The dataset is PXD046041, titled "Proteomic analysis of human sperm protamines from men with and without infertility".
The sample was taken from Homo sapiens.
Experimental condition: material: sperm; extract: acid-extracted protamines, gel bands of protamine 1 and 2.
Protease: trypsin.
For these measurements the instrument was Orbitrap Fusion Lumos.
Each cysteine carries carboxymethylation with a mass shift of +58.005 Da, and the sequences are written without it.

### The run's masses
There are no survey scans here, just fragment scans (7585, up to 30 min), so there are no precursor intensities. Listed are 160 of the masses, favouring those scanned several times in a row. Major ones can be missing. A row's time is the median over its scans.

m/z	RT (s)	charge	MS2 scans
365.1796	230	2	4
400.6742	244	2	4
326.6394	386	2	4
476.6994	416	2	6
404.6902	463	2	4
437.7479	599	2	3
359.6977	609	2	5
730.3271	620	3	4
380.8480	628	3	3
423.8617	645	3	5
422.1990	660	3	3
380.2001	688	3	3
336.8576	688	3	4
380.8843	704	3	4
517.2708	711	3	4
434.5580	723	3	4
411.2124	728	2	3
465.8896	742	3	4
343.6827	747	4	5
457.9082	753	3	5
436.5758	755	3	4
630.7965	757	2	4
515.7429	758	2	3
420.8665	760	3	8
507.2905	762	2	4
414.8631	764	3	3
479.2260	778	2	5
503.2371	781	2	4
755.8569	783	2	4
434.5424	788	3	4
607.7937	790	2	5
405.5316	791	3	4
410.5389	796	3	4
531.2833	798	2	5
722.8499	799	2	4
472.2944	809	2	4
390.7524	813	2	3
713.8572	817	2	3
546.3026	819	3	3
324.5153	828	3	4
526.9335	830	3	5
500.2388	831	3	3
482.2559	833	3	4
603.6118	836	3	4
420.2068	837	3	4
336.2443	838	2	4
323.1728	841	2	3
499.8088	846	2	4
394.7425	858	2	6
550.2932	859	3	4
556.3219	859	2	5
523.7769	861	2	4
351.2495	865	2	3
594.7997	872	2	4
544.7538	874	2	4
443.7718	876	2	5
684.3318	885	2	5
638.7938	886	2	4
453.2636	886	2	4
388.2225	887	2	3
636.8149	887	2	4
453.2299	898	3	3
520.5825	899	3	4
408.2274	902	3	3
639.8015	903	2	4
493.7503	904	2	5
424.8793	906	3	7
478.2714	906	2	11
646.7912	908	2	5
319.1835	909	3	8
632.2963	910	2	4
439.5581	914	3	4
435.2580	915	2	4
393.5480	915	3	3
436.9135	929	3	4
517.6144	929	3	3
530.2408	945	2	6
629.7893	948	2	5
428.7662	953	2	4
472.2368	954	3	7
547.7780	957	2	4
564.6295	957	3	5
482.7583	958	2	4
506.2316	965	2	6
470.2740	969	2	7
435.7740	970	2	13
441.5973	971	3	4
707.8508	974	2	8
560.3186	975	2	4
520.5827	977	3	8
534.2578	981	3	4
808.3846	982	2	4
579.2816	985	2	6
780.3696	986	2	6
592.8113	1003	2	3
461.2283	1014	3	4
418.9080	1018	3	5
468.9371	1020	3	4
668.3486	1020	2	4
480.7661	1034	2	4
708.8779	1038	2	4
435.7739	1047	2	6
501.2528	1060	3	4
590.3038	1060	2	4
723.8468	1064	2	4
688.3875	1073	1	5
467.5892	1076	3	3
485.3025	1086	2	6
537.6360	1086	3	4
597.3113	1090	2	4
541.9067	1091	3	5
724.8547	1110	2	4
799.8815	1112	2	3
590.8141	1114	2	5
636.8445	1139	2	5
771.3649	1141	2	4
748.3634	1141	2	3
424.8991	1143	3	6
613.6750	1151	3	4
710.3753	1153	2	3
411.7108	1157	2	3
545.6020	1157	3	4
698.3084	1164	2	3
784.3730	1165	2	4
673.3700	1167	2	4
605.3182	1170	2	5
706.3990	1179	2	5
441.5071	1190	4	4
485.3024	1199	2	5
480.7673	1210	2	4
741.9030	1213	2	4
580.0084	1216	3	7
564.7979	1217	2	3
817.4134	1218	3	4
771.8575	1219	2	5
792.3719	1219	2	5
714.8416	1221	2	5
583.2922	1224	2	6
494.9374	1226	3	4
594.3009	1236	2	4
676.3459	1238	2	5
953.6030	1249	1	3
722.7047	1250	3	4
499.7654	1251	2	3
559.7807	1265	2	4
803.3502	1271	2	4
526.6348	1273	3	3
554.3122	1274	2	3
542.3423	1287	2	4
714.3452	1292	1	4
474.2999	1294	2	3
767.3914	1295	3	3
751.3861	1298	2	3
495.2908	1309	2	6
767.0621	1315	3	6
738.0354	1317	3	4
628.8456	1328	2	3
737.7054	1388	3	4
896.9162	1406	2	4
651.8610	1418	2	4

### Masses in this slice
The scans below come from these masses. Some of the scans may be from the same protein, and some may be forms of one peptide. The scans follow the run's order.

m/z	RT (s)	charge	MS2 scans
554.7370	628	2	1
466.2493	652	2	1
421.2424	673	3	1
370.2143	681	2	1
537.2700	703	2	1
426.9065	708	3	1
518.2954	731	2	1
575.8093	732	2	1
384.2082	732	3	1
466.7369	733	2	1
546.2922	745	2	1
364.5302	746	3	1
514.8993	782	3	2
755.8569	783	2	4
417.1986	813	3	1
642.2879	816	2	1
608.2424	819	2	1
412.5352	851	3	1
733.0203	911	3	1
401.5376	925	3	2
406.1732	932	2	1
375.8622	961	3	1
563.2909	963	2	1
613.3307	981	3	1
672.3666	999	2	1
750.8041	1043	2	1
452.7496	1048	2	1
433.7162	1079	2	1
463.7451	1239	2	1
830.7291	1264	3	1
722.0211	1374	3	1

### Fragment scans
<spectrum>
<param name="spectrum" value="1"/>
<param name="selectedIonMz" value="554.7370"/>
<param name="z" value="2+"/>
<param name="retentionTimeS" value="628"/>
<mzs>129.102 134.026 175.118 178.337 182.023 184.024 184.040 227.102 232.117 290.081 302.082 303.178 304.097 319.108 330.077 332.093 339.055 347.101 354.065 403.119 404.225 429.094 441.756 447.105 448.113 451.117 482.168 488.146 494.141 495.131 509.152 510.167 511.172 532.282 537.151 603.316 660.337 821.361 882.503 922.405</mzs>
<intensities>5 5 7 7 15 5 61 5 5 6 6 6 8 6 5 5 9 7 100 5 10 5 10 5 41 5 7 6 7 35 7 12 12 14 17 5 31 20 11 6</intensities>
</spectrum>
Rank 1: EGTCGAQTQR
Estimated confidence: 0.99
Next best: none
Ions assigned: y1 at 175.118 | y2 at 303.178 | y3 at 404.225 | y4 at 532.282 | y5 at 603.316 | y6 at 660.337 | y7 at 821.361 | y8 at 922.405 | b5-18 at 488.146

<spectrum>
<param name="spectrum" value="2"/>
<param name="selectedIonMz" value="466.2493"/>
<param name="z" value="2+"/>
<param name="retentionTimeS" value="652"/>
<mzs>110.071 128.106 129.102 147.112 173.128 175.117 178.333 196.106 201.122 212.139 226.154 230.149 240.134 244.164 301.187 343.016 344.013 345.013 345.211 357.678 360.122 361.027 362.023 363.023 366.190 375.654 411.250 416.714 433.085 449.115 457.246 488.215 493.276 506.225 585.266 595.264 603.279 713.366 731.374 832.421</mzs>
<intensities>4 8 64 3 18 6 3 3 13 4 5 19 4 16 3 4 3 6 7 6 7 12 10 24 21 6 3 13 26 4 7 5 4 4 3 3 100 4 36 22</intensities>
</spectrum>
Rank 1: VTKPCTPK
Estimated confidence: 0.99
Next best: none
Ions assigned: y1 at 147.112 | y2 at 244.164 | y3 at 345.211 | y4 at 506.225 | y5 at 603.279 | y6 at 731.374 | y6^2+ at 366.190 | y7 at 832.421 | y7^2+ at 416.714 | b2 at 201.122 | y1-18 at 129.102 | y2-18 at 226.154 | y4-18 at 488.215 | y5-18 at 585.266 | y6-18 at 713.366 | y6-17^2+ at 357.678 | a2 at 173.128 | precursor-18^2+ at 457.246 | internal TK-18 at 212.139 | internal TK at 230.149 | internal PCT at 360.122

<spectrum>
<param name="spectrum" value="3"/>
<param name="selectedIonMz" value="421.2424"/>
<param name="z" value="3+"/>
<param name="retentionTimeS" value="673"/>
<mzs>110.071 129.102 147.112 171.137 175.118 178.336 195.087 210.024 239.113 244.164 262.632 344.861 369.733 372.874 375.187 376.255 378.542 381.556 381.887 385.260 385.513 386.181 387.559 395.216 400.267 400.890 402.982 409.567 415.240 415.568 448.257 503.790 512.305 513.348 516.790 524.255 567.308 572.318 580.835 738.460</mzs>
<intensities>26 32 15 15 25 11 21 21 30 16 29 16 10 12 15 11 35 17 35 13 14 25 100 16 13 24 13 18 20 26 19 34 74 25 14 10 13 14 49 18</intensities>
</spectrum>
Rank 1: THREPQLRPK
Estimated confidence: 0.99
Next best: none
Ions assigned: y1 at 147.112 | y2 at 244.164 | y3 at 400.267 | y4 at 513.348 | y6 at 738.460 | y6^2+ at 369.733 | y8^2+ at 512.305 | y9^2+ at 580.835 | y9^3+ at 387.559 | b2 at 239.113 | b3 at 395.216 | b4 at 524.255 | b4^2+ at 262.632 | b6^2+ at 375.187 | y1-18 at 129.102 | y8-17^2+ at 503.790 | y9-17^2+ at 572.318 | precursor-18^3+ at 415.240 | precursor-17^3+ at 415.568 | immonium H at 110.071

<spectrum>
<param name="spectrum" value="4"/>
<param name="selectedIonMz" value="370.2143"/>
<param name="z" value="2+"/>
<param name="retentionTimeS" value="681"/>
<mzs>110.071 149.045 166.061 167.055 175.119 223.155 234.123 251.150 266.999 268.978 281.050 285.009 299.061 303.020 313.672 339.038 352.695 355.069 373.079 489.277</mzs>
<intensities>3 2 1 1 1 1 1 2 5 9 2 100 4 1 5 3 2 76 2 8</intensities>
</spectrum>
Rank 1: LHGLSGR
Estimated confidence: 0.90
Next best: none
Ions assigned: y1 at 175.119 | y5 at 489.277 | y6^2+ at 313.672 | b2 at 251.150 | a2 at 223.155 | immonium H at 110.071

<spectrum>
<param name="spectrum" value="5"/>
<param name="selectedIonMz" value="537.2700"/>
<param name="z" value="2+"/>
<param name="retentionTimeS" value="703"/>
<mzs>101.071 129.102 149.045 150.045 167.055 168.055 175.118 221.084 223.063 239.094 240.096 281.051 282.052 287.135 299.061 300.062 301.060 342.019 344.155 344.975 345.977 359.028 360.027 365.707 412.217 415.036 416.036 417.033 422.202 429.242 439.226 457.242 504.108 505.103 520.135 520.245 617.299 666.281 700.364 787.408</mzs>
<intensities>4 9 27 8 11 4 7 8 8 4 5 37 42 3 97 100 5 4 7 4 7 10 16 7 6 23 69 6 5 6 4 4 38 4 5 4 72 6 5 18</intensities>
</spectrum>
Rank 1: TGQGLPSSGNR
Estimated confidence: 0.99
Next best: none
Ions assigned: y1 at 175.118 | y5 at 520.245 | y6 at 617.299 | y8 at 787.408 | b3 at 287.135 | b4 at 344.155 | b5 at 457.242 | b5-18 at 439.226 | a5 at 429.242 | immonium Q at 101.071

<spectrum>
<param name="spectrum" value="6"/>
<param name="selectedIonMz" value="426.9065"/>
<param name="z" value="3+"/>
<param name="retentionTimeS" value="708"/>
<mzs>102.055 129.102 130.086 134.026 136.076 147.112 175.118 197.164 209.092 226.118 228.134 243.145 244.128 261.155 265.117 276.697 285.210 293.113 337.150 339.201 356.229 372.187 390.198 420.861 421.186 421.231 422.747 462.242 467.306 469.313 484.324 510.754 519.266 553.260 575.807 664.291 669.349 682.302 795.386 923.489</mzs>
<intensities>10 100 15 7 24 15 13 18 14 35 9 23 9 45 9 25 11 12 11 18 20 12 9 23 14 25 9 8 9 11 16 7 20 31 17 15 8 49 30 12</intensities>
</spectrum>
Rank 1: KINKIEYENK
Estimated confidence: 0.99
Next best: none
Ions assigned: y1 at 147.112 | y2 at 261.155 | y3 at 390.198 | y4 at 553.260 | y5 at 682.302 | y6 at 795.386 | y7 at 923.489 | y7^2+ at 462.242 | y8^2+ at 519.266 | y9^2+ at 575.807 | b3 at 356.229 | b4 at 484.324 | y1-18 at 129.102 | y1-17 at 130.086 | y2-18 at 243.145 | y2-17 at 244.128 | y3-18 at 372.187 | y5-18 at 664.291 | y8-17^2+ at 510.754 | b3-17 at 339.201 | precursor-17^3+ at 421.231 | internal IN at 228.134 | internal EY-28 at 265.117 | internal EY at 293.113 | internal INKI at 469.313 | immonium E at 102.055 | immonium Y at 136.076

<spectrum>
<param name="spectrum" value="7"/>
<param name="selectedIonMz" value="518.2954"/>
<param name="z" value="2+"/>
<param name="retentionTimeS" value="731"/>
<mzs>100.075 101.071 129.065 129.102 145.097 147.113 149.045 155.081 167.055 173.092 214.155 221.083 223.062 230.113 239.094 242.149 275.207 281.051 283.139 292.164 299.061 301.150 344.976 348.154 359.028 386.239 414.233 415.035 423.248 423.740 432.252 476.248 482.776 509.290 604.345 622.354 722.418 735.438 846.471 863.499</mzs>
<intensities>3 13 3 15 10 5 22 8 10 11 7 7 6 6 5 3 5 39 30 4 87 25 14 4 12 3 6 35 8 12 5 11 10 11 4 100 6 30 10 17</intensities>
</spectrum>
Rank 1: ATQIPSYKK
Estimated confidence: 0.99
Next best: none
Ions assigned: y1 at 147.113 | y2 at 275.207 | y5 at 622.354 | y6 at 735.438 | y7 at 863.499 | y7^2+ at 432.252 | y8^2+ at 482.776 | b2 at 173.092 | b3 at 301.150 | b4 at 414.233 | y1-18 at 129.102 | y5-18 at 604.345 | y7-17 at 846.471 | y7-18^2+ at 423.248 | y7-17^2+ at 423.740 | b2-18 at 155.081 | b3-18 at 283.139 | a2 at 145.097 | a4 at 386.239 | precursor-18^2+ at 509.290 | internal QI-28 at 214.155 | internal TQ at 230.113 | internal QI at 242.149 | internal YK at 292.164 | internal PSY at 348.154 | internal PSYK at 476.248 | immonium Q at 101.071

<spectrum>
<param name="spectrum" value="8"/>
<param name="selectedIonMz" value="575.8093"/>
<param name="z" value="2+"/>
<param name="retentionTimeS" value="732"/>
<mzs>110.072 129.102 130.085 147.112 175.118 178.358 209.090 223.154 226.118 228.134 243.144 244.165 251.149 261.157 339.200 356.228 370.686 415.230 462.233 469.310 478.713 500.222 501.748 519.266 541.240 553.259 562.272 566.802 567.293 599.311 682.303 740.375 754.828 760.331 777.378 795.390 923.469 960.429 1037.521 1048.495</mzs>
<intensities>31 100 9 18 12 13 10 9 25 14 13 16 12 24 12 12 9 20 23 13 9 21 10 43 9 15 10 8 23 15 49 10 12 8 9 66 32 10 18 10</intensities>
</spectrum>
Against scan 6, this peptide measures about 128.09 Da lighter. The peaks in common include scan 6's y1, y2, y4, y5, y6, y7 and y8^2+. Moved by the same mass: scan 6's b3 to 228.134 (b2 here), b4 to 356.228 (b3 here).
Rank 1: INKIEYENK
Estimated confidence: 0.99
Next best: none
Ions assigned: y1 at 147.112 | y2 at 261.157 | y4 at 553.259 | y5 at 682.303 | y6 at 795.390 | y7 at 923.469 | y8 at 1037.521 | y8^2+ at 519.266 | b2 at 228.134 | b3 at 356.228 | b4 at 469.310 | y1-18 at 129.102 | y1-17 at 130.085 | y2-18 at 243.144 | y6-18 at 777.378 | b3-17 at 339.200 | precursor-18^2+ at 566.802 | precursor-17^2+ at 567.293

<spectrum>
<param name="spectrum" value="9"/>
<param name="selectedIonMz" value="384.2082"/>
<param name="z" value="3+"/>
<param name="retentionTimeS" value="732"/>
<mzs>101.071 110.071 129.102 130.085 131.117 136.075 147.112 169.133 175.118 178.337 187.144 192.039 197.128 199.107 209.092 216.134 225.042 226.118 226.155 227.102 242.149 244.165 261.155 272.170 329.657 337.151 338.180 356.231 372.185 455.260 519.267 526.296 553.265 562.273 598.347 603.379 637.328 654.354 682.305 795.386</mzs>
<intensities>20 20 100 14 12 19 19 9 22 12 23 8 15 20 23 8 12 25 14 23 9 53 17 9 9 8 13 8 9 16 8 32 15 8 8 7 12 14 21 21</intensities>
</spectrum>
The same neutral mass as scan 8, in a different charge state and at about the same time. Recurring here: that scan's b3, y1, y2, y4, y5, y6 and y8^2+.
Rank 1: INKIEYENK
Estimated confidence: 0.99
Next best: none
Ions assigned: y1 at 147.112 | y2 at 261.155 | y4 at 553.265 | y5 at 682.305 | y6 at 795.386 | y8^2+ at 519.267 | b3 at 356.231 | b5 at 598.347 | y1-18 at 129.102 | y1-17 at 130.085 | y3-18 at 372.185 | b4-18^2+ at 226.155 | immonium Y at 136.075

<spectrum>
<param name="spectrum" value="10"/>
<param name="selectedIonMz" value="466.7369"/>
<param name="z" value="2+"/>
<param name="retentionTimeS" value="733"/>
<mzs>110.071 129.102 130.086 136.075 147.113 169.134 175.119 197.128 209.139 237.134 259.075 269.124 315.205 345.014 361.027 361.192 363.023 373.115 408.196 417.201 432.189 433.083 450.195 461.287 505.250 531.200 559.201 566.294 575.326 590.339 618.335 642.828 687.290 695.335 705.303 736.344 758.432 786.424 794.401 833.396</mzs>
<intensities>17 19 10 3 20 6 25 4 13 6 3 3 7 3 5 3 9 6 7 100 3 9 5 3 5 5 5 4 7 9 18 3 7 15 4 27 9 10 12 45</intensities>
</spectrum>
Rank 1: VPCNWKK
Estimated confidence: 0.99
Next best: none
Ions assigned: y1 at 147.113 | y3 at 461.287 | y4 at 575.326 | y5 at 736.344 | y6 at 833.396 | y6^2+ at 417.201 | b2 at 197.128 | y1-18 at 129.102 | y1-17 at 130.086 | a2 at 169.134 | internal PC at 259.075 | internal PCN at 373.115 | internal PCNWK at 687.290

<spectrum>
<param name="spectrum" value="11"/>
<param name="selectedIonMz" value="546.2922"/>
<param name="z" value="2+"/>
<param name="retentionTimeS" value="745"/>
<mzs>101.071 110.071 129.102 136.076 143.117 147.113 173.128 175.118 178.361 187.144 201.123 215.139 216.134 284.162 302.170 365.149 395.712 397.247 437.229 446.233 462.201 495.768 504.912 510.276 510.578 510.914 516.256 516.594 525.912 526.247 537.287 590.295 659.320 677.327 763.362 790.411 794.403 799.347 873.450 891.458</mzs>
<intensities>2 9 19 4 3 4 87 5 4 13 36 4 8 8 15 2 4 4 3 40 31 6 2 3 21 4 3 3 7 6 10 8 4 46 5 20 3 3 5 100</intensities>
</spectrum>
Rank 1: TVTISKPCGK
Estimated confidence: 0.99
Next best: none
Ions assigned: y1 at 147.113 | y3 at 365.149 | y4 at 462.201 | y5 at 590.295 | y6 at 677.327 | y7 at 790.411 | y7^2+ at 395.712 | y8 at 891.458 | y8^2+ at 446.233 | y9^2+ at 495.768 | b2 at 201.123 | b3 at 302.170 | y1-18 at 129.102 | y6-18 at 659.320 | y8-18 at 873.450 | y8-18^2+ at 437.229 | b3-18 at 284.162 | b4-18 at 397.247 | a2 at 173.128 | precursor-18^2+ at 537.287 | internal TI-28 at 187.144 | internal TI at 215.139 | internal SK at 216.134

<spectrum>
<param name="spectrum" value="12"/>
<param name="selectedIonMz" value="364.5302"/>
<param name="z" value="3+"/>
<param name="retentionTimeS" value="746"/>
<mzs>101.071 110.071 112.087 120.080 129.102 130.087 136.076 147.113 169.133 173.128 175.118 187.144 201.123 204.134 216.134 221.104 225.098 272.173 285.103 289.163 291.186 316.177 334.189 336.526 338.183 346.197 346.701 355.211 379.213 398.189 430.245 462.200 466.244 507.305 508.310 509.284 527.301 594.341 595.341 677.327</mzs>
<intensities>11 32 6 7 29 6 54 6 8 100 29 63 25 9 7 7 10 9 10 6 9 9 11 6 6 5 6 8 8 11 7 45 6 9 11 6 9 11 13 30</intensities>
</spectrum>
Same neutral mass as scan 11, at another charge and at about the same time. Shared peaks include that scan's b2, y1, y4 and y6.
Rank 1: TVTISKPCGK
Estimated confidence: 0.99
Next best: none
Ions assigned: y1 at 147.113 | y2 at 204.134 | y4 at 462.200 | y6 at 677.327 | b2 at 201.123 | y1-18 at 129.102 | y1-17 at 130.087 | b7-18^2+ at 355.211 | a2 at 173.128

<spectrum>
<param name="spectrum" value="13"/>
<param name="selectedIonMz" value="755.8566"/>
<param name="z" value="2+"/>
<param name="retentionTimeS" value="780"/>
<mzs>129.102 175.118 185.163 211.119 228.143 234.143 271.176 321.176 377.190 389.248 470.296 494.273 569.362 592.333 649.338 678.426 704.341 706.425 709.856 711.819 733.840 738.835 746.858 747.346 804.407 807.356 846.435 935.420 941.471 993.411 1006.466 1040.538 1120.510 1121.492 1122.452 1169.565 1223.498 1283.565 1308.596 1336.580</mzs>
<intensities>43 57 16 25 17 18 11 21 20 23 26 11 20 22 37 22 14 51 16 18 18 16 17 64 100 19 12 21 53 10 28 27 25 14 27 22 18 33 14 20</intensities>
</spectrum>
Rank 1: ARYNAQCQETIR
Estimated confidence: 0.99
Next best: none
Ions assigned: y1 at 175.118 | y3 at 389.248 | y6 at 807.356 | y7 at 935.420 | y8 at 1006.466 | y9 at 1120.510 | y10 at 1283.565 | b2 at 228.143 | b6 at 704.341 | b8 at 993.411 | b9 at 1122.452 | b10 at 1223.498 | b11 at 1336.580 | y2-17 at 271.176 | y11-17^2+ at 711.819 | b2-17 at 211.119 | a11 at 1308.596 | precursor-17^2+ at 747.346

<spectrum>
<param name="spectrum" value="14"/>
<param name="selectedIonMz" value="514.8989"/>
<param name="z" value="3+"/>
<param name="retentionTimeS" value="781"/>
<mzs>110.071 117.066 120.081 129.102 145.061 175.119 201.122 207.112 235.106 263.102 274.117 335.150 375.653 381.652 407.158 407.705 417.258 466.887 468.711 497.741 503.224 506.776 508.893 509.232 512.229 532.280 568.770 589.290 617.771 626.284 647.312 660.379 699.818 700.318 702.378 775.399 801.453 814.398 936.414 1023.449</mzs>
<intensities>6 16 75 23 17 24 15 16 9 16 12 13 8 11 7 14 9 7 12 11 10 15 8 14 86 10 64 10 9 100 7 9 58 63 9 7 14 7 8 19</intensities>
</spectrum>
Rank 1: GSFDISCDKDNKR
Estimated confidence: 0.99
Next best: none
Ions assigned: y1 at 175.119 | y3 at 417.258 | y4 at 532.280 | y5 at 660.379 | y6 at 775.399 | y7 at 936.414 | y7^2+ at 468.711 | y8 at 1023.449 | y8^2+ at 512.229 | y9^2+ at 568.770 | y10^2+ at 626.284 | y11^2+ at 699.818 | b2 at 145.061 | b4 at 407.158 | y8-18^2+ at 503.224 | y10-17^2+ at 617.771 | b3-18 at 274.117 | a2 at 117.066 | precursor-18^3+ at 508.893 | precursor-17^3+ at 509.232 | internal IS at 201.122 | internal SF-28 at 207.112 | internal SF at 235.106 | internal FD at 263.102 | immonium F at 120.081 | y11^2+ isotope at 700.318

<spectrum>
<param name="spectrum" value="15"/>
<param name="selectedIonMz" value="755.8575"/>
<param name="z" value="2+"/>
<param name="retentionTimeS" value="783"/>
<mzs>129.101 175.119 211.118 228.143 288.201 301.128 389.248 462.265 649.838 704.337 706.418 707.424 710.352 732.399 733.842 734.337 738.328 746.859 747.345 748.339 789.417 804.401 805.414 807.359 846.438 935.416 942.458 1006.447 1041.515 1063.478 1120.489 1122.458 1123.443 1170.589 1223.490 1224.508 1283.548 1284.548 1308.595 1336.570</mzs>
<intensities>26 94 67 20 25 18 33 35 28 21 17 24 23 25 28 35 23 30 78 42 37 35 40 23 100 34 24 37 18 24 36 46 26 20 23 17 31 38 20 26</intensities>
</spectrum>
Same precursor as scan 13 and at about the same time. Shared peaks include scan 13's b11, y1, y3, y6, y7, y8, y9 and y10.
Rank 1: ARYNAQCQETIR
Estimated confidence: 0.99
Next best: none
Ions assigned: y1 at 175.119 | y2 at 288.201 | y3 at 389.248 | y6 at 807.359 | y7 at 935.416 | y8 at 1006.447 | y9 at 1120.489 | y10 at 1283.548 | b2 at 228.143 | b6 at 704.337 | b9 at 1122.458 | b10 at 1223.490 | b11 at 1336.570 | b2-17 at 211.118 | a11 at 1308.595 | precursor-18^2+ at 746.859 | precursor-17^2+ at 747.345 | y10 isotope at 1284.548

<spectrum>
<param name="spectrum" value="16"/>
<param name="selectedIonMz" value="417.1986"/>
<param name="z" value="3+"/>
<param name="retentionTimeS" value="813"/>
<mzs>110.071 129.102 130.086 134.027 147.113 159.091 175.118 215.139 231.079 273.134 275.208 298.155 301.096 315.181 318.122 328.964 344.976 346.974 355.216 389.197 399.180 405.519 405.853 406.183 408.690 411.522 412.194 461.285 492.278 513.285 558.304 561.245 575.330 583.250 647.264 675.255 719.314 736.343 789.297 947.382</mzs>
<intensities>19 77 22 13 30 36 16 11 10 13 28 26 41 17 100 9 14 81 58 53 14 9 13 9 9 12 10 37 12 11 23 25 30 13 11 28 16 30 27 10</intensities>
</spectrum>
Relative to scan 10, the neutral mass is about 317.11 Da heavier. The peaks in common include that scan's y1, y3, y4 and y5.
Rank 1: CRVPCNWKK
Estimated confidence: 0.99
Next best: none
Ions assigned: y1 at 147.113 | y2 at 275.208 | y3 at 461.285 | y4 at 575.330 | y5 at 736.343 | b2 at 318.122 | b5 at 675.255 | b6 at 789.297 | y1-18 at 129.102 | y1-17 at 130.086 | y4-17 at 558.304 | y5-17 at 719.314 | y6-17^2+ at 408.690 | b2-17 at 301.096 | b3-18 at 399.180 | a1 at 134.027 | a3 at 389.197 | a5 at 647.264 | precursor-17^3+ at 411.522 | internal WK at 315.181 | immonium W at 159.091

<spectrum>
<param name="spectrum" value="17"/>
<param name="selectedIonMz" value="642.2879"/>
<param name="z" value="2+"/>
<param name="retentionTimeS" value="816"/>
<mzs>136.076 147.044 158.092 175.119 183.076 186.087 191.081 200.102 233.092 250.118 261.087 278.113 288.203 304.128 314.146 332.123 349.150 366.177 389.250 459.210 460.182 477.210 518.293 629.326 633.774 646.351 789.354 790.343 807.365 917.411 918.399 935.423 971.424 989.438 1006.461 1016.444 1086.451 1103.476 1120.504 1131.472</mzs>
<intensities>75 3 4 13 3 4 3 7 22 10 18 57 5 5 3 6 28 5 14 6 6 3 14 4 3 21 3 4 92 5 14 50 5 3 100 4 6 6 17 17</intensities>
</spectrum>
Compared with scan 13, the neutral mass is about 227.14 Da lighter. Recurring here: scan 13's y1, y3, y6, y7, y8 and y9. Moved by the same mass: scan 13's b6 to 477.210 (b4 here).
Rank 1: YNAQCQETIR
Estimated confidence: 0.99
Next best: none
Ions assigned: y1 at 175.119 | y2 at 288.203 | y3 at 389.250 | y4 at 518.293 | y5 at 646.351 | y6 at 807.365 | y7 at 935.423 | y8 at 1006.461 | y9 at 1120.504 | b2 at 278.113 | b3 at 349.150 | b4 at 477.210 | y1-17 at 158.092 | y5-17 at 629.326 | y6-18 at 789.354 | y6-17 at 790.343 | y7-18 at 917.411 | y7-17 at 918.399 | y7-18^2+ at 459.210 | y8-17 at 989.438 | y9-17 at 1103.476 | b2-17 at 261.087 | b3-17 at 332.123 | b4-17 at 460.182 | a2 at 250.118 | precursor-17^2+ at 633.774 | internal NA at 186.087 | internal AQ at 200.102 | internal NAQ at 314.146 | immonium Y at 136.076

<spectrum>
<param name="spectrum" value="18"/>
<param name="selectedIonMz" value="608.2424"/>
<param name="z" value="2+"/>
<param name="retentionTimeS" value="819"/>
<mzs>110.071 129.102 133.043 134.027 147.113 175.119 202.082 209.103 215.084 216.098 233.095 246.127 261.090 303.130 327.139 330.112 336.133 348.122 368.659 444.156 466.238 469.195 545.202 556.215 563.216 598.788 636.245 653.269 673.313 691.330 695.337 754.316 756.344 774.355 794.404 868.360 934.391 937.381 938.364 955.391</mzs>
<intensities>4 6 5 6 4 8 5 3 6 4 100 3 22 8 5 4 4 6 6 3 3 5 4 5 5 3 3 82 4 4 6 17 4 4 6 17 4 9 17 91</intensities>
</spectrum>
Rank 1: CVSNTPGYCR
Estimated confidence: 0.99
Next best: none
Ions assigned: y1 at 175.119 | y2 at 336.133 | y4 at 556.215 | y5 at 653.269 | y5^2+ at 327.139 | y6 at 754.316 | y7 at 868.360 | y8 at 955.391 | b2 at 261.090 | b3 at 348.122 | b5 at 563.216 | y5-17 at 636.245 | y6-18^2+ at 368.659 | y8-18 at 937.381 | y8-17 at 938.364 | y8-18^2+ at 469.195 | b3-18 at 330.112 | b4-18 at 444.156 | b5-18 at 545.202 | a1 at 134.027 | a2 at 233.095 | internal SN at 202.082 | internal NT at 216.098 | internal SNT at 303.130

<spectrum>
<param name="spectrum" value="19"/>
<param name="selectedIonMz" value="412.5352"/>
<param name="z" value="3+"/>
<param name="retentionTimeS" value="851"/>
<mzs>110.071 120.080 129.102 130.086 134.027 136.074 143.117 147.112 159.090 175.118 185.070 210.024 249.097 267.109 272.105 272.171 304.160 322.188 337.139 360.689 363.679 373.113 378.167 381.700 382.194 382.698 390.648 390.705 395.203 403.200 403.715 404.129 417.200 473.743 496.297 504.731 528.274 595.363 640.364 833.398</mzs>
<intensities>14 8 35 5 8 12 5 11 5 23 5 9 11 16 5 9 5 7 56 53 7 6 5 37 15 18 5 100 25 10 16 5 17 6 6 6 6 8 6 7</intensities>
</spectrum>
Rank 1: CKIPCNWKK
Estimated confidence: 0.90
Next best: none
Ions assigned: y1 at 147.112 | y6 at 833.398 | y6^2+ at 417.200 | y7^2+ at 473.743 | b3 at 403.200 | y1-18 at 129.102 | y1-17 at 130.086 | b2-18 at 272.105 | a1 at 134.027 | immonium W at 159.090

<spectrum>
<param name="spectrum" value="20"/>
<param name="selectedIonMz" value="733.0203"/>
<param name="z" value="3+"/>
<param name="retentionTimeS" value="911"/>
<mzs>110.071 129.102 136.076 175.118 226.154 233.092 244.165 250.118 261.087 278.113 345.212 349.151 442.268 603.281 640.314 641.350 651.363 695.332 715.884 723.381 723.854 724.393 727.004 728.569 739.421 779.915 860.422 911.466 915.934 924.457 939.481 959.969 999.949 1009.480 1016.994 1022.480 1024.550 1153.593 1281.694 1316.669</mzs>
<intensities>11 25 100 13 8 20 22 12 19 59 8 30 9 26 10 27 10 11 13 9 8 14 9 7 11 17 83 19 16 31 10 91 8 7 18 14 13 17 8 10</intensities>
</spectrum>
Rank 1: YNAQCQETIRVTKPCTPK selected as M+1
Estimated confidence: 0.99
Next best: none
Ions assigned: y2 at 244.165 | y3 at 345.212 | y5 at 603.281 | y11^2+ at 651.363 | y12^2+ at 715.884 | y13^2+ at 779.915 | y14^2+ at 860.422 | y15^2+ at 924.457 | y16^2+ at 959.969 | y16^3+ at 640.314 | y17^2+ at 1016.994 | b2 at 278.113 | b3 at 349.151 | y1-18 at 129.102 | y2-18 at 226.154 | y15-17^2+ at 915.934 | b2-17 at 261.087 | a2 at 250.118 | precursor-17^3+ at 727.004 | immonium Y at 136.076

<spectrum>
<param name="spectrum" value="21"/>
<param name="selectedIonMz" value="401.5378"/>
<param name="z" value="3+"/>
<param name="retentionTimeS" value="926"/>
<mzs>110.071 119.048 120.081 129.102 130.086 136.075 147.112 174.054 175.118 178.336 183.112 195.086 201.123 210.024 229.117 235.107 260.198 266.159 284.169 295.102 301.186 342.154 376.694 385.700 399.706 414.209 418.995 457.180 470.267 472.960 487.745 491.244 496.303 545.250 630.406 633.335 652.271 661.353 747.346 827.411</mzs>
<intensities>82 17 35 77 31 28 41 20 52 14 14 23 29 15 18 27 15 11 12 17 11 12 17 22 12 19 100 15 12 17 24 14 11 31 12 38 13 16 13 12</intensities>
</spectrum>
Rank 1: LDFGHYVSHK
Estimated confidence: 0.99
Next best: none
Ions assigned: y1 at 147.112 | y2 at 284.169 | y4 at 470.267 | y5 at 633.335 | y6^2+ at 385.700 | y7 at 827.411 | y7^2+ at 414.209 | y8^2+ at 487.745 | y9^2+ at 545.250 | b2 at 229.117 | y1-18 at 129.102 | y1-17 at 130.086 | y2-18 at 266.159 | y6-18^2+ at 376.694 | a2 at 201.123 | internal GH at 195.086 | internal FGH at 342.154 | internal DFGH at 457.180 | immonium H at 110.071 | immonium F at 120.081 | immonium Y at 136.075

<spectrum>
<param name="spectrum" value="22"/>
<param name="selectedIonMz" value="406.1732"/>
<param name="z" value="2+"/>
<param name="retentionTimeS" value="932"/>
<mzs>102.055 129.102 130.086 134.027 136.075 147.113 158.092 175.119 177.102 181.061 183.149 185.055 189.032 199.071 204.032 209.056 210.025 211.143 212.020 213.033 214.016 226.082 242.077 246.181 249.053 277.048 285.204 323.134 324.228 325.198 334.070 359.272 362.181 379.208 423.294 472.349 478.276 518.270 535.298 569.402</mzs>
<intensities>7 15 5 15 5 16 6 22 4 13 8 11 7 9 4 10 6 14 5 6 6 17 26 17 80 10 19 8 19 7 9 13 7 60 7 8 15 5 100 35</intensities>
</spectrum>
Rank 1: DCGVGFR
Estimated confidence: 0.95
Next best: none
Ions assigned: y1 at 175.119 | y3 at 379.208 | y4 at 478.276 | y5 at 535.298 | b2 at 277.048 | b3 at 334.070 | y1-17 at 158.092 | y3-17 at 362.181 | y5-17 at 518.270 | a2 at 249.053

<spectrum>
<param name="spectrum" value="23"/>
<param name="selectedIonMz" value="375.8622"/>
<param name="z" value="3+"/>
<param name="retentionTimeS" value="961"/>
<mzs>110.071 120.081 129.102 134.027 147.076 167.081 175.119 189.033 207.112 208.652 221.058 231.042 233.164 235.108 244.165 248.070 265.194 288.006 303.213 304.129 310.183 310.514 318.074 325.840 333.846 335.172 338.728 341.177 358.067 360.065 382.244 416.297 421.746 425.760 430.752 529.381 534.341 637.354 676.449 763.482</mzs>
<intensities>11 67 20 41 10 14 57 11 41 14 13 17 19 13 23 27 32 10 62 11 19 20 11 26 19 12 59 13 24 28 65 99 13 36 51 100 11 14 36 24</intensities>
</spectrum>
Rank 1: NCSSFLIKR
Estimated confidence: 0.99
Next best: none
Ions assigned: y1 at 175.119 | y2 at 303.213 | y3 at 416.297 | y3^2+ at 208.652 | y4 at 529.381 | y4^2+ at 265.194 | y5 at 676.449 | y5^2+ at 338.728 | y6 at 763.482 | y6^2+ at 382.244 | y7^2+ at 425.760 | a2 at 248.070 | internal SF-28 at 207.112 | internal SF at 235.108 | immonium F at 120.081

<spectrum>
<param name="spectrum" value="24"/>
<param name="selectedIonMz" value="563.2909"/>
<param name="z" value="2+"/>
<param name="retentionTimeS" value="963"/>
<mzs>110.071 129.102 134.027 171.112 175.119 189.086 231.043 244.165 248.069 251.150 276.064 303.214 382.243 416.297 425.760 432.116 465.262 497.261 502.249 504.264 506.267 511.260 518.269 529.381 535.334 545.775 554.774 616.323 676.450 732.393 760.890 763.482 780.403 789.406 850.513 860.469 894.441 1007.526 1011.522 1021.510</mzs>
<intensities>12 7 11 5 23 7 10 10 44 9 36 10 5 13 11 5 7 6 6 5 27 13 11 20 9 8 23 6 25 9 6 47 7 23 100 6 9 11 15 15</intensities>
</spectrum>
Same neutral mass as scan 23, at another charge and at about the same time. Recurring here: scan 23's y1, y2, y3, y4, y5, y6, y6^2+ and y7^2+.
Rank 1: NCSSFLIKR
Estimated confidence: 0.99
Next best: none
Ions assigned: y1 at 175.119 | y2 at 303.214 | y3 at 416.297 | y4 at 529.381 | y5 at 676.450 | y6 at 763.482 | y6^2+ at 382.243 | y7 at 850.513 | y7^2+ at 425.760 | y8 at 1011.522 | y8^2+ at 506.267 | b2 at 276.064 | y8-18^2+ at 497.261 | b4-18 at 432.116 | a2 at 248.069 | precursor-17^2+ at 554.774

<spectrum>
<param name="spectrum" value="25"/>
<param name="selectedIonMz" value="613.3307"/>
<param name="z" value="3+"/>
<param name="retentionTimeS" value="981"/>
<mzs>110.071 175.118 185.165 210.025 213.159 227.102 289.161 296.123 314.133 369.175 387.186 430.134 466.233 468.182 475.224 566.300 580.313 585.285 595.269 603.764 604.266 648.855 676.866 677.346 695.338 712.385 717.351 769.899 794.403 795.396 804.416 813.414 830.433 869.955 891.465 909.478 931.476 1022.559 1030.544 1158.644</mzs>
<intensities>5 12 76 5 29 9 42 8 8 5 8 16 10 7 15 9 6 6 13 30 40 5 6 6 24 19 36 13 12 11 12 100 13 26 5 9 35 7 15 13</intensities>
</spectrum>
Rank 1: VLSDAGHKVTILEADNR
Estimated confidence: 0.99
Next best: none
Ions assigned: y1 at 175.118 | y2 at 289.161 | y4 at 475.224 | y5 at 604.266 | y6 at 717.351 | y7 at 830.433 | y8 at 931.476 | y9 at 1030.544 | y10 at 1158.644 | y12^2+ at 676.866 | y13^2+ at 712.385 | y14^2+ at 769.899 | y15^2+ at 813.414 | y16^2+ at 869.955 | b2 at 213.159 | y15-18^2+ at 804.416 | a2 at 185.165 | internal LSDA at 387.186 | immonium H at 110.071

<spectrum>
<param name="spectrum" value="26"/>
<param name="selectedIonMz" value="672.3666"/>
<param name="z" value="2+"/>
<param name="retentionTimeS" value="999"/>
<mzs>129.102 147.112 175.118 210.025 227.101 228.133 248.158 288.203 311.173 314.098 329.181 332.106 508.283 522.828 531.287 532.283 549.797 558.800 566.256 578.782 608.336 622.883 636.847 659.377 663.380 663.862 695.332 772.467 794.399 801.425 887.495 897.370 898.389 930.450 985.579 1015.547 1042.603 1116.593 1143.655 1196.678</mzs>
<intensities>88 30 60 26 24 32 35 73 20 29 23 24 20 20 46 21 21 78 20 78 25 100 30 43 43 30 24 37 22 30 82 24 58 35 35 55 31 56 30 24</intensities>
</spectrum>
Rank 1: AGVTQDLKNELR
Estimated confidence: 0.99
Next best: none
Ions assigned: y1 at 175.118 | y2 at 288.203 | y4 at 531.287 | y5 at 659.377 | y6 at 772.467 | y7 at 887.495 | y8 at 1015.547 | y8^2+ at 508.283 | y9 at 1116.593 | y9^2+ at 558.800 | y10^2+ at 608.336 | y11^2+ at 636.847 | b3 at 228.133 | b4 at 329.181 | y9-18^2+ at 549.797 | b4-18 at 311.173 | precursor-17^2+ at 663.862

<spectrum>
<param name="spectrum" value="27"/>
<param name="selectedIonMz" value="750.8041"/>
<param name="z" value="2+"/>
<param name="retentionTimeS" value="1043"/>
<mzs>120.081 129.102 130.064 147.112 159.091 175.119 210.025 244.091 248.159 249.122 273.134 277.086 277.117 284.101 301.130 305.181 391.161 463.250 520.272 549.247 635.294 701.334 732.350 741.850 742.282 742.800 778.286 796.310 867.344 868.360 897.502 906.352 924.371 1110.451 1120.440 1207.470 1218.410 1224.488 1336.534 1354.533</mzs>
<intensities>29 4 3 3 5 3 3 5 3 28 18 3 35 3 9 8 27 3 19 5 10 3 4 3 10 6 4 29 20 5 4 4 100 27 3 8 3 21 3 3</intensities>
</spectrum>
Rank 1: FENWGACDGGTGTK
Estimated confidence: 0.99
Next best: none
Ions assigned: y1 at 147.112 | y2 at 248.159 | y3 at 305.181 | y5 at 463.250 | y6 at 520.272 | y7 at 635.294 | y8 at 796.310 | y9 at 867.344 | y10 at 924.371 | y11 at 1110.451 | y12 at 1224.488 | b2 at 277.117 | b3 at 391.161 | y1-18 at 129.102 | y10-18 at 906.352 | y12-17 at 1207.470 | a2 at 249.122 | precursor-17^2+ at 742.282 | internal EN at 244.091 | internal NW-28 at 273.134 | internal NW at 301.130 | immonium F at 120.081 | immonium W at 159.091

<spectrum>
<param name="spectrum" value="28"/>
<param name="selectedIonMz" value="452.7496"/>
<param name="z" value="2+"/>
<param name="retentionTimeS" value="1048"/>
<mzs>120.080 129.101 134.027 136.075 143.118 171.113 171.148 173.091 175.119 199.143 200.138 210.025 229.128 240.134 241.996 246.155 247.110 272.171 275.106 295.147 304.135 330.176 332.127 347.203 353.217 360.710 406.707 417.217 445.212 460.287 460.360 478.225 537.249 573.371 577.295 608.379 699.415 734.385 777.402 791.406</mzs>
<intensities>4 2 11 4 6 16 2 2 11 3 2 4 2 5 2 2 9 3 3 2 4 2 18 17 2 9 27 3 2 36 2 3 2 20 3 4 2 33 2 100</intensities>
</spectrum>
Rank 1: IGCIITAR
Estimated confidence: 0.99
Next best: none
Ions assigned: y1 at 175.119 | y2 at 246.155 | y3 at 347.203 | y4 at 460.287 | y5 at 573.371 | y6 at 734.385 | y7 at 791.406 | b2 at 171.113 | b3 at 332.127 | b4 at 445.212 | y2-17 at 229.128 | y3-17 at 330.176 | a2 at 143.118 | a3 at 304.135 | a4 at 417.217 | internal TA at 173.091 | internal CI-28 at 247.110 | internal CI at 275.106

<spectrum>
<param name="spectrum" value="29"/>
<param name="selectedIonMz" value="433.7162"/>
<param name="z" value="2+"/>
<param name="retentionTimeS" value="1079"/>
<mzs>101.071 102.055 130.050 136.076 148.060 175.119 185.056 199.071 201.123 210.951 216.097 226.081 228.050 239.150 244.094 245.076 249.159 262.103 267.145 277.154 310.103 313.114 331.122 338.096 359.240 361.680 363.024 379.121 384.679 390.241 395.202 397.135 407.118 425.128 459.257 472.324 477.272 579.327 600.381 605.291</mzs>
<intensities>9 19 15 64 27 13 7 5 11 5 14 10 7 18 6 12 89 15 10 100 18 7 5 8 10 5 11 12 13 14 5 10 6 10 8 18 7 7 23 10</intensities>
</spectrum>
Rank 1: YLLSQNE
Estimated confidence: 0.95
Next best: none
Ions assigned: y1 at 148.060 | y2 at 262.103 | b2 at 277.154 | b3 at 390.241 | b4 at 477.272 | y1-18 at 130.050 | y2-18 at 244.094 | y2-17 at 245.076 | b4-18 at 459.257 | a2 at 249.159 | internal LS at 201.123 | internal SQ at 216.097 | immonium Q at 101.071 | immonium E at 102.055 | immonium Y at 136.076

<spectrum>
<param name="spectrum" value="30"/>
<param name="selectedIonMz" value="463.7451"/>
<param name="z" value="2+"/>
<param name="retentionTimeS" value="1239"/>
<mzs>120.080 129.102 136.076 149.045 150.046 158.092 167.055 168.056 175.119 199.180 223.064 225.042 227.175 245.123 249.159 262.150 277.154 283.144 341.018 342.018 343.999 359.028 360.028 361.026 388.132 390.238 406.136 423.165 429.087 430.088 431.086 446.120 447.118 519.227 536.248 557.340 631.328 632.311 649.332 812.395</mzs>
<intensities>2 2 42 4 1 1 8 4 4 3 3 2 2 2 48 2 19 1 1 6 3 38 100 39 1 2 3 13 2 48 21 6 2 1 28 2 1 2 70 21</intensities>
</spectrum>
Rank 1: LYLLCSR selected as M+1
Estimated confidence: 0.99
Next best: none
Ions assigned: y1 at 175.119 | y2 at 262.150 | y3 at 423.165 | y4 at 536.248 | y5 at 649.332 | y6 at 812.395 | b2 at 277.154 | b3 at 390.238 | y1-17 at 158.092 | y2-17 at 245.123 | y3-17 at 406.136 | y4-17 at 519.227 | y5-18 at 631.328 | y5-17 at 632.311 | a2 at 249.159 | internal LL-28 at 199.180 | internal LL at 227.175 | immonium Y at 136.076

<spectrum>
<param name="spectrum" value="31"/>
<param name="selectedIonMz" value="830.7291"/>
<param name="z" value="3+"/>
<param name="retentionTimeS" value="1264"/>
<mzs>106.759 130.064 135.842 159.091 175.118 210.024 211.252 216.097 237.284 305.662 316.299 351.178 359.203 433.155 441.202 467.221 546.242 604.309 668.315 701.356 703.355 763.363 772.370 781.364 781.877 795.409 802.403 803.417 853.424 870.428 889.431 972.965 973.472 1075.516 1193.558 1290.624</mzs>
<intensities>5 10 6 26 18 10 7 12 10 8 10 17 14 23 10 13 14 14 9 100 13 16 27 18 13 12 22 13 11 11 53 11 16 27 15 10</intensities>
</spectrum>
Rank 1: STEDLPGSQATLSQWSTPGSTPSR
Estimated confidence: 0.90
Next best: none
Ions assigned: y1 at 175.118 | y3 at 359.203 | y6 at 604.309 | y7 at 701.356 | y7^2+ at 351.178 | y8 at 802.403 | y9 at 889.431 | y10 at 1075.516 | y12 at 1290.624 | y19^2+ at 972.965 | b4 at 433.155 | b5 at 546.242 | y23-17^2+ at 1193.558 | internal SQ at 216.097 | immonium W at 159.091 | y19^2+ isotope at 973.472

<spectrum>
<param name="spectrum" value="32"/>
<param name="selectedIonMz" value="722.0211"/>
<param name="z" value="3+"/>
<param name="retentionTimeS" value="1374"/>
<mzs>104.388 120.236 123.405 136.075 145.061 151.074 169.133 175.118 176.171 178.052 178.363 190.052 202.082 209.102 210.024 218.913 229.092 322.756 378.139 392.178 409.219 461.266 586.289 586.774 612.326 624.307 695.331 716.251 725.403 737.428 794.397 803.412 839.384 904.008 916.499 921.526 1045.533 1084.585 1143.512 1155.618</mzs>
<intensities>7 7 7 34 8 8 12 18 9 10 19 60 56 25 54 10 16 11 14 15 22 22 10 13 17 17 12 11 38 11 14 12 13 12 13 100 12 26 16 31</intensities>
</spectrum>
Rank 1: [+42.0106]-M[+15.9949]NNSLDYLAYPVIVSNHR
Estimated confidence: 0.90
Next best: none
Ions assigned: y1 at 175.118 | y5 at 612.326 | y6 at 725.403 | y8 at 921.526 | y8^2+ at 461.266 | y9 at 1084.585 | y10 at 1155.618 | b1 at 190.052 | b6-17 at 716.251 | internal NS at 202.082 | internal NN at 229.092 | internal LDY at 392.178 | immonium Y at 136.075

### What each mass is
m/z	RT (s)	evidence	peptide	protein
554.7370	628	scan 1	EGTCGAQTQR	MDK
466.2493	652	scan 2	VTKPCTPK	MDK
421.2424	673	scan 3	THREPQLRPK	TEX35
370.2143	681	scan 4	LHGLSGR	MENT
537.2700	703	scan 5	TGQGLPSSGNR	DNAH3
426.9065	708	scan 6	KINKIEYENK	CFAP97D1
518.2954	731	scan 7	ATQIPSYKK	ACP3
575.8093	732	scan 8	INKIEYENK	CFAP97D1
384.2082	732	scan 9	INKIEYENK	CFAP97D1
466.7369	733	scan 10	VPCNWKK	MDK
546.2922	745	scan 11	TVTISKPCGK	PTN
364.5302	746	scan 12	TVTISKPCGK	PTN
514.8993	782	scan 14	GSFDISCDKDNKR	CAMP
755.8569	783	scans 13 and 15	ARYNAQCQETIR	MDK
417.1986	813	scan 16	CRVPCNWKK	MDK
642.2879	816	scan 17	YNAQCQETIR	MDK
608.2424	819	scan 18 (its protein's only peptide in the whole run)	CVSNTPGYCR	DEFB132 (rests on one peptide)
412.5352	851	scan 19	CKIPCNWKK	PTN
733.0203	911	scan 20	YNAQCQETIRVTKPCTPK selected as M+1	MDK
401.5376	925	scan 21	LDFGHYVSHK	CFAP97D1
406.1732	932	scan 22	DCGVGFR	MDK
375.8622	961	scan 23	NCSSFLIKR	RPL28
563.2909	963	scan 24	NCSSFLIKR	RPL28
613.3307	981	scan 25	VLSDAGHKVTILEADNR	IL4I1
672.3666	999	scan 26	AGVTQDLKNELR	TEX35
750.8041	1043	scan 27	FENWGACDGGTGTK	MDK
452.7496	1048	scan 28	IGCIITAR	AIMP1
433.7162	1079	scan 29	YLLSQNE	CFAP97D1
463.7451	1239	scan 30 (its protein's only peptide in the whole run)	LYLLCSR selected as M+1	RNASE13 (rests on one peptide)
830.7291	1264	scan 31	STEDLPGSQATLSQWSTPGSTPSR	MENT
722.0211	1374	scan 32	[+42.0106]-M[+15.9949]NNSLDYLAYPVIVSNHR	CFAP97D1

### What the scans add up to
- Scans 1, 2, 10, 13, 15, 16, 17, 20, 22 and 27: 9 peptides of Midkine (MDK, P21741). These scans cover residues 51-67, 70-78, 88-101 and 110-129 of its 143 residues.
- Scans 3 and 26: 2 peptides of Testis-expressed protein 35 (TEX35, Q5T0J7). These scans cover residues 46-57 and 132-141 of its 233 residues.
- Scans 4 and 31: 2 peptides of Protein MENT (MENT, Q9BUN1). These scans cover residues 161-184 and 226-232 of its 341 residues.
- Scans 6, 8, 9, 21, 29 and 32: 5 peptides of Sperm axonemal maintenance protein CFAP97D1 (CFAP97D1, B2RV13). These scans cover residues 1-18, 27-36, 70-79 and 158-164 of its 164 residues.
- Scans 11, 12 and 19: 2 peptides of Pleiotrophin (PTN, P21246). These scans cover residues 85-93 and 134-143 of its 168 residues.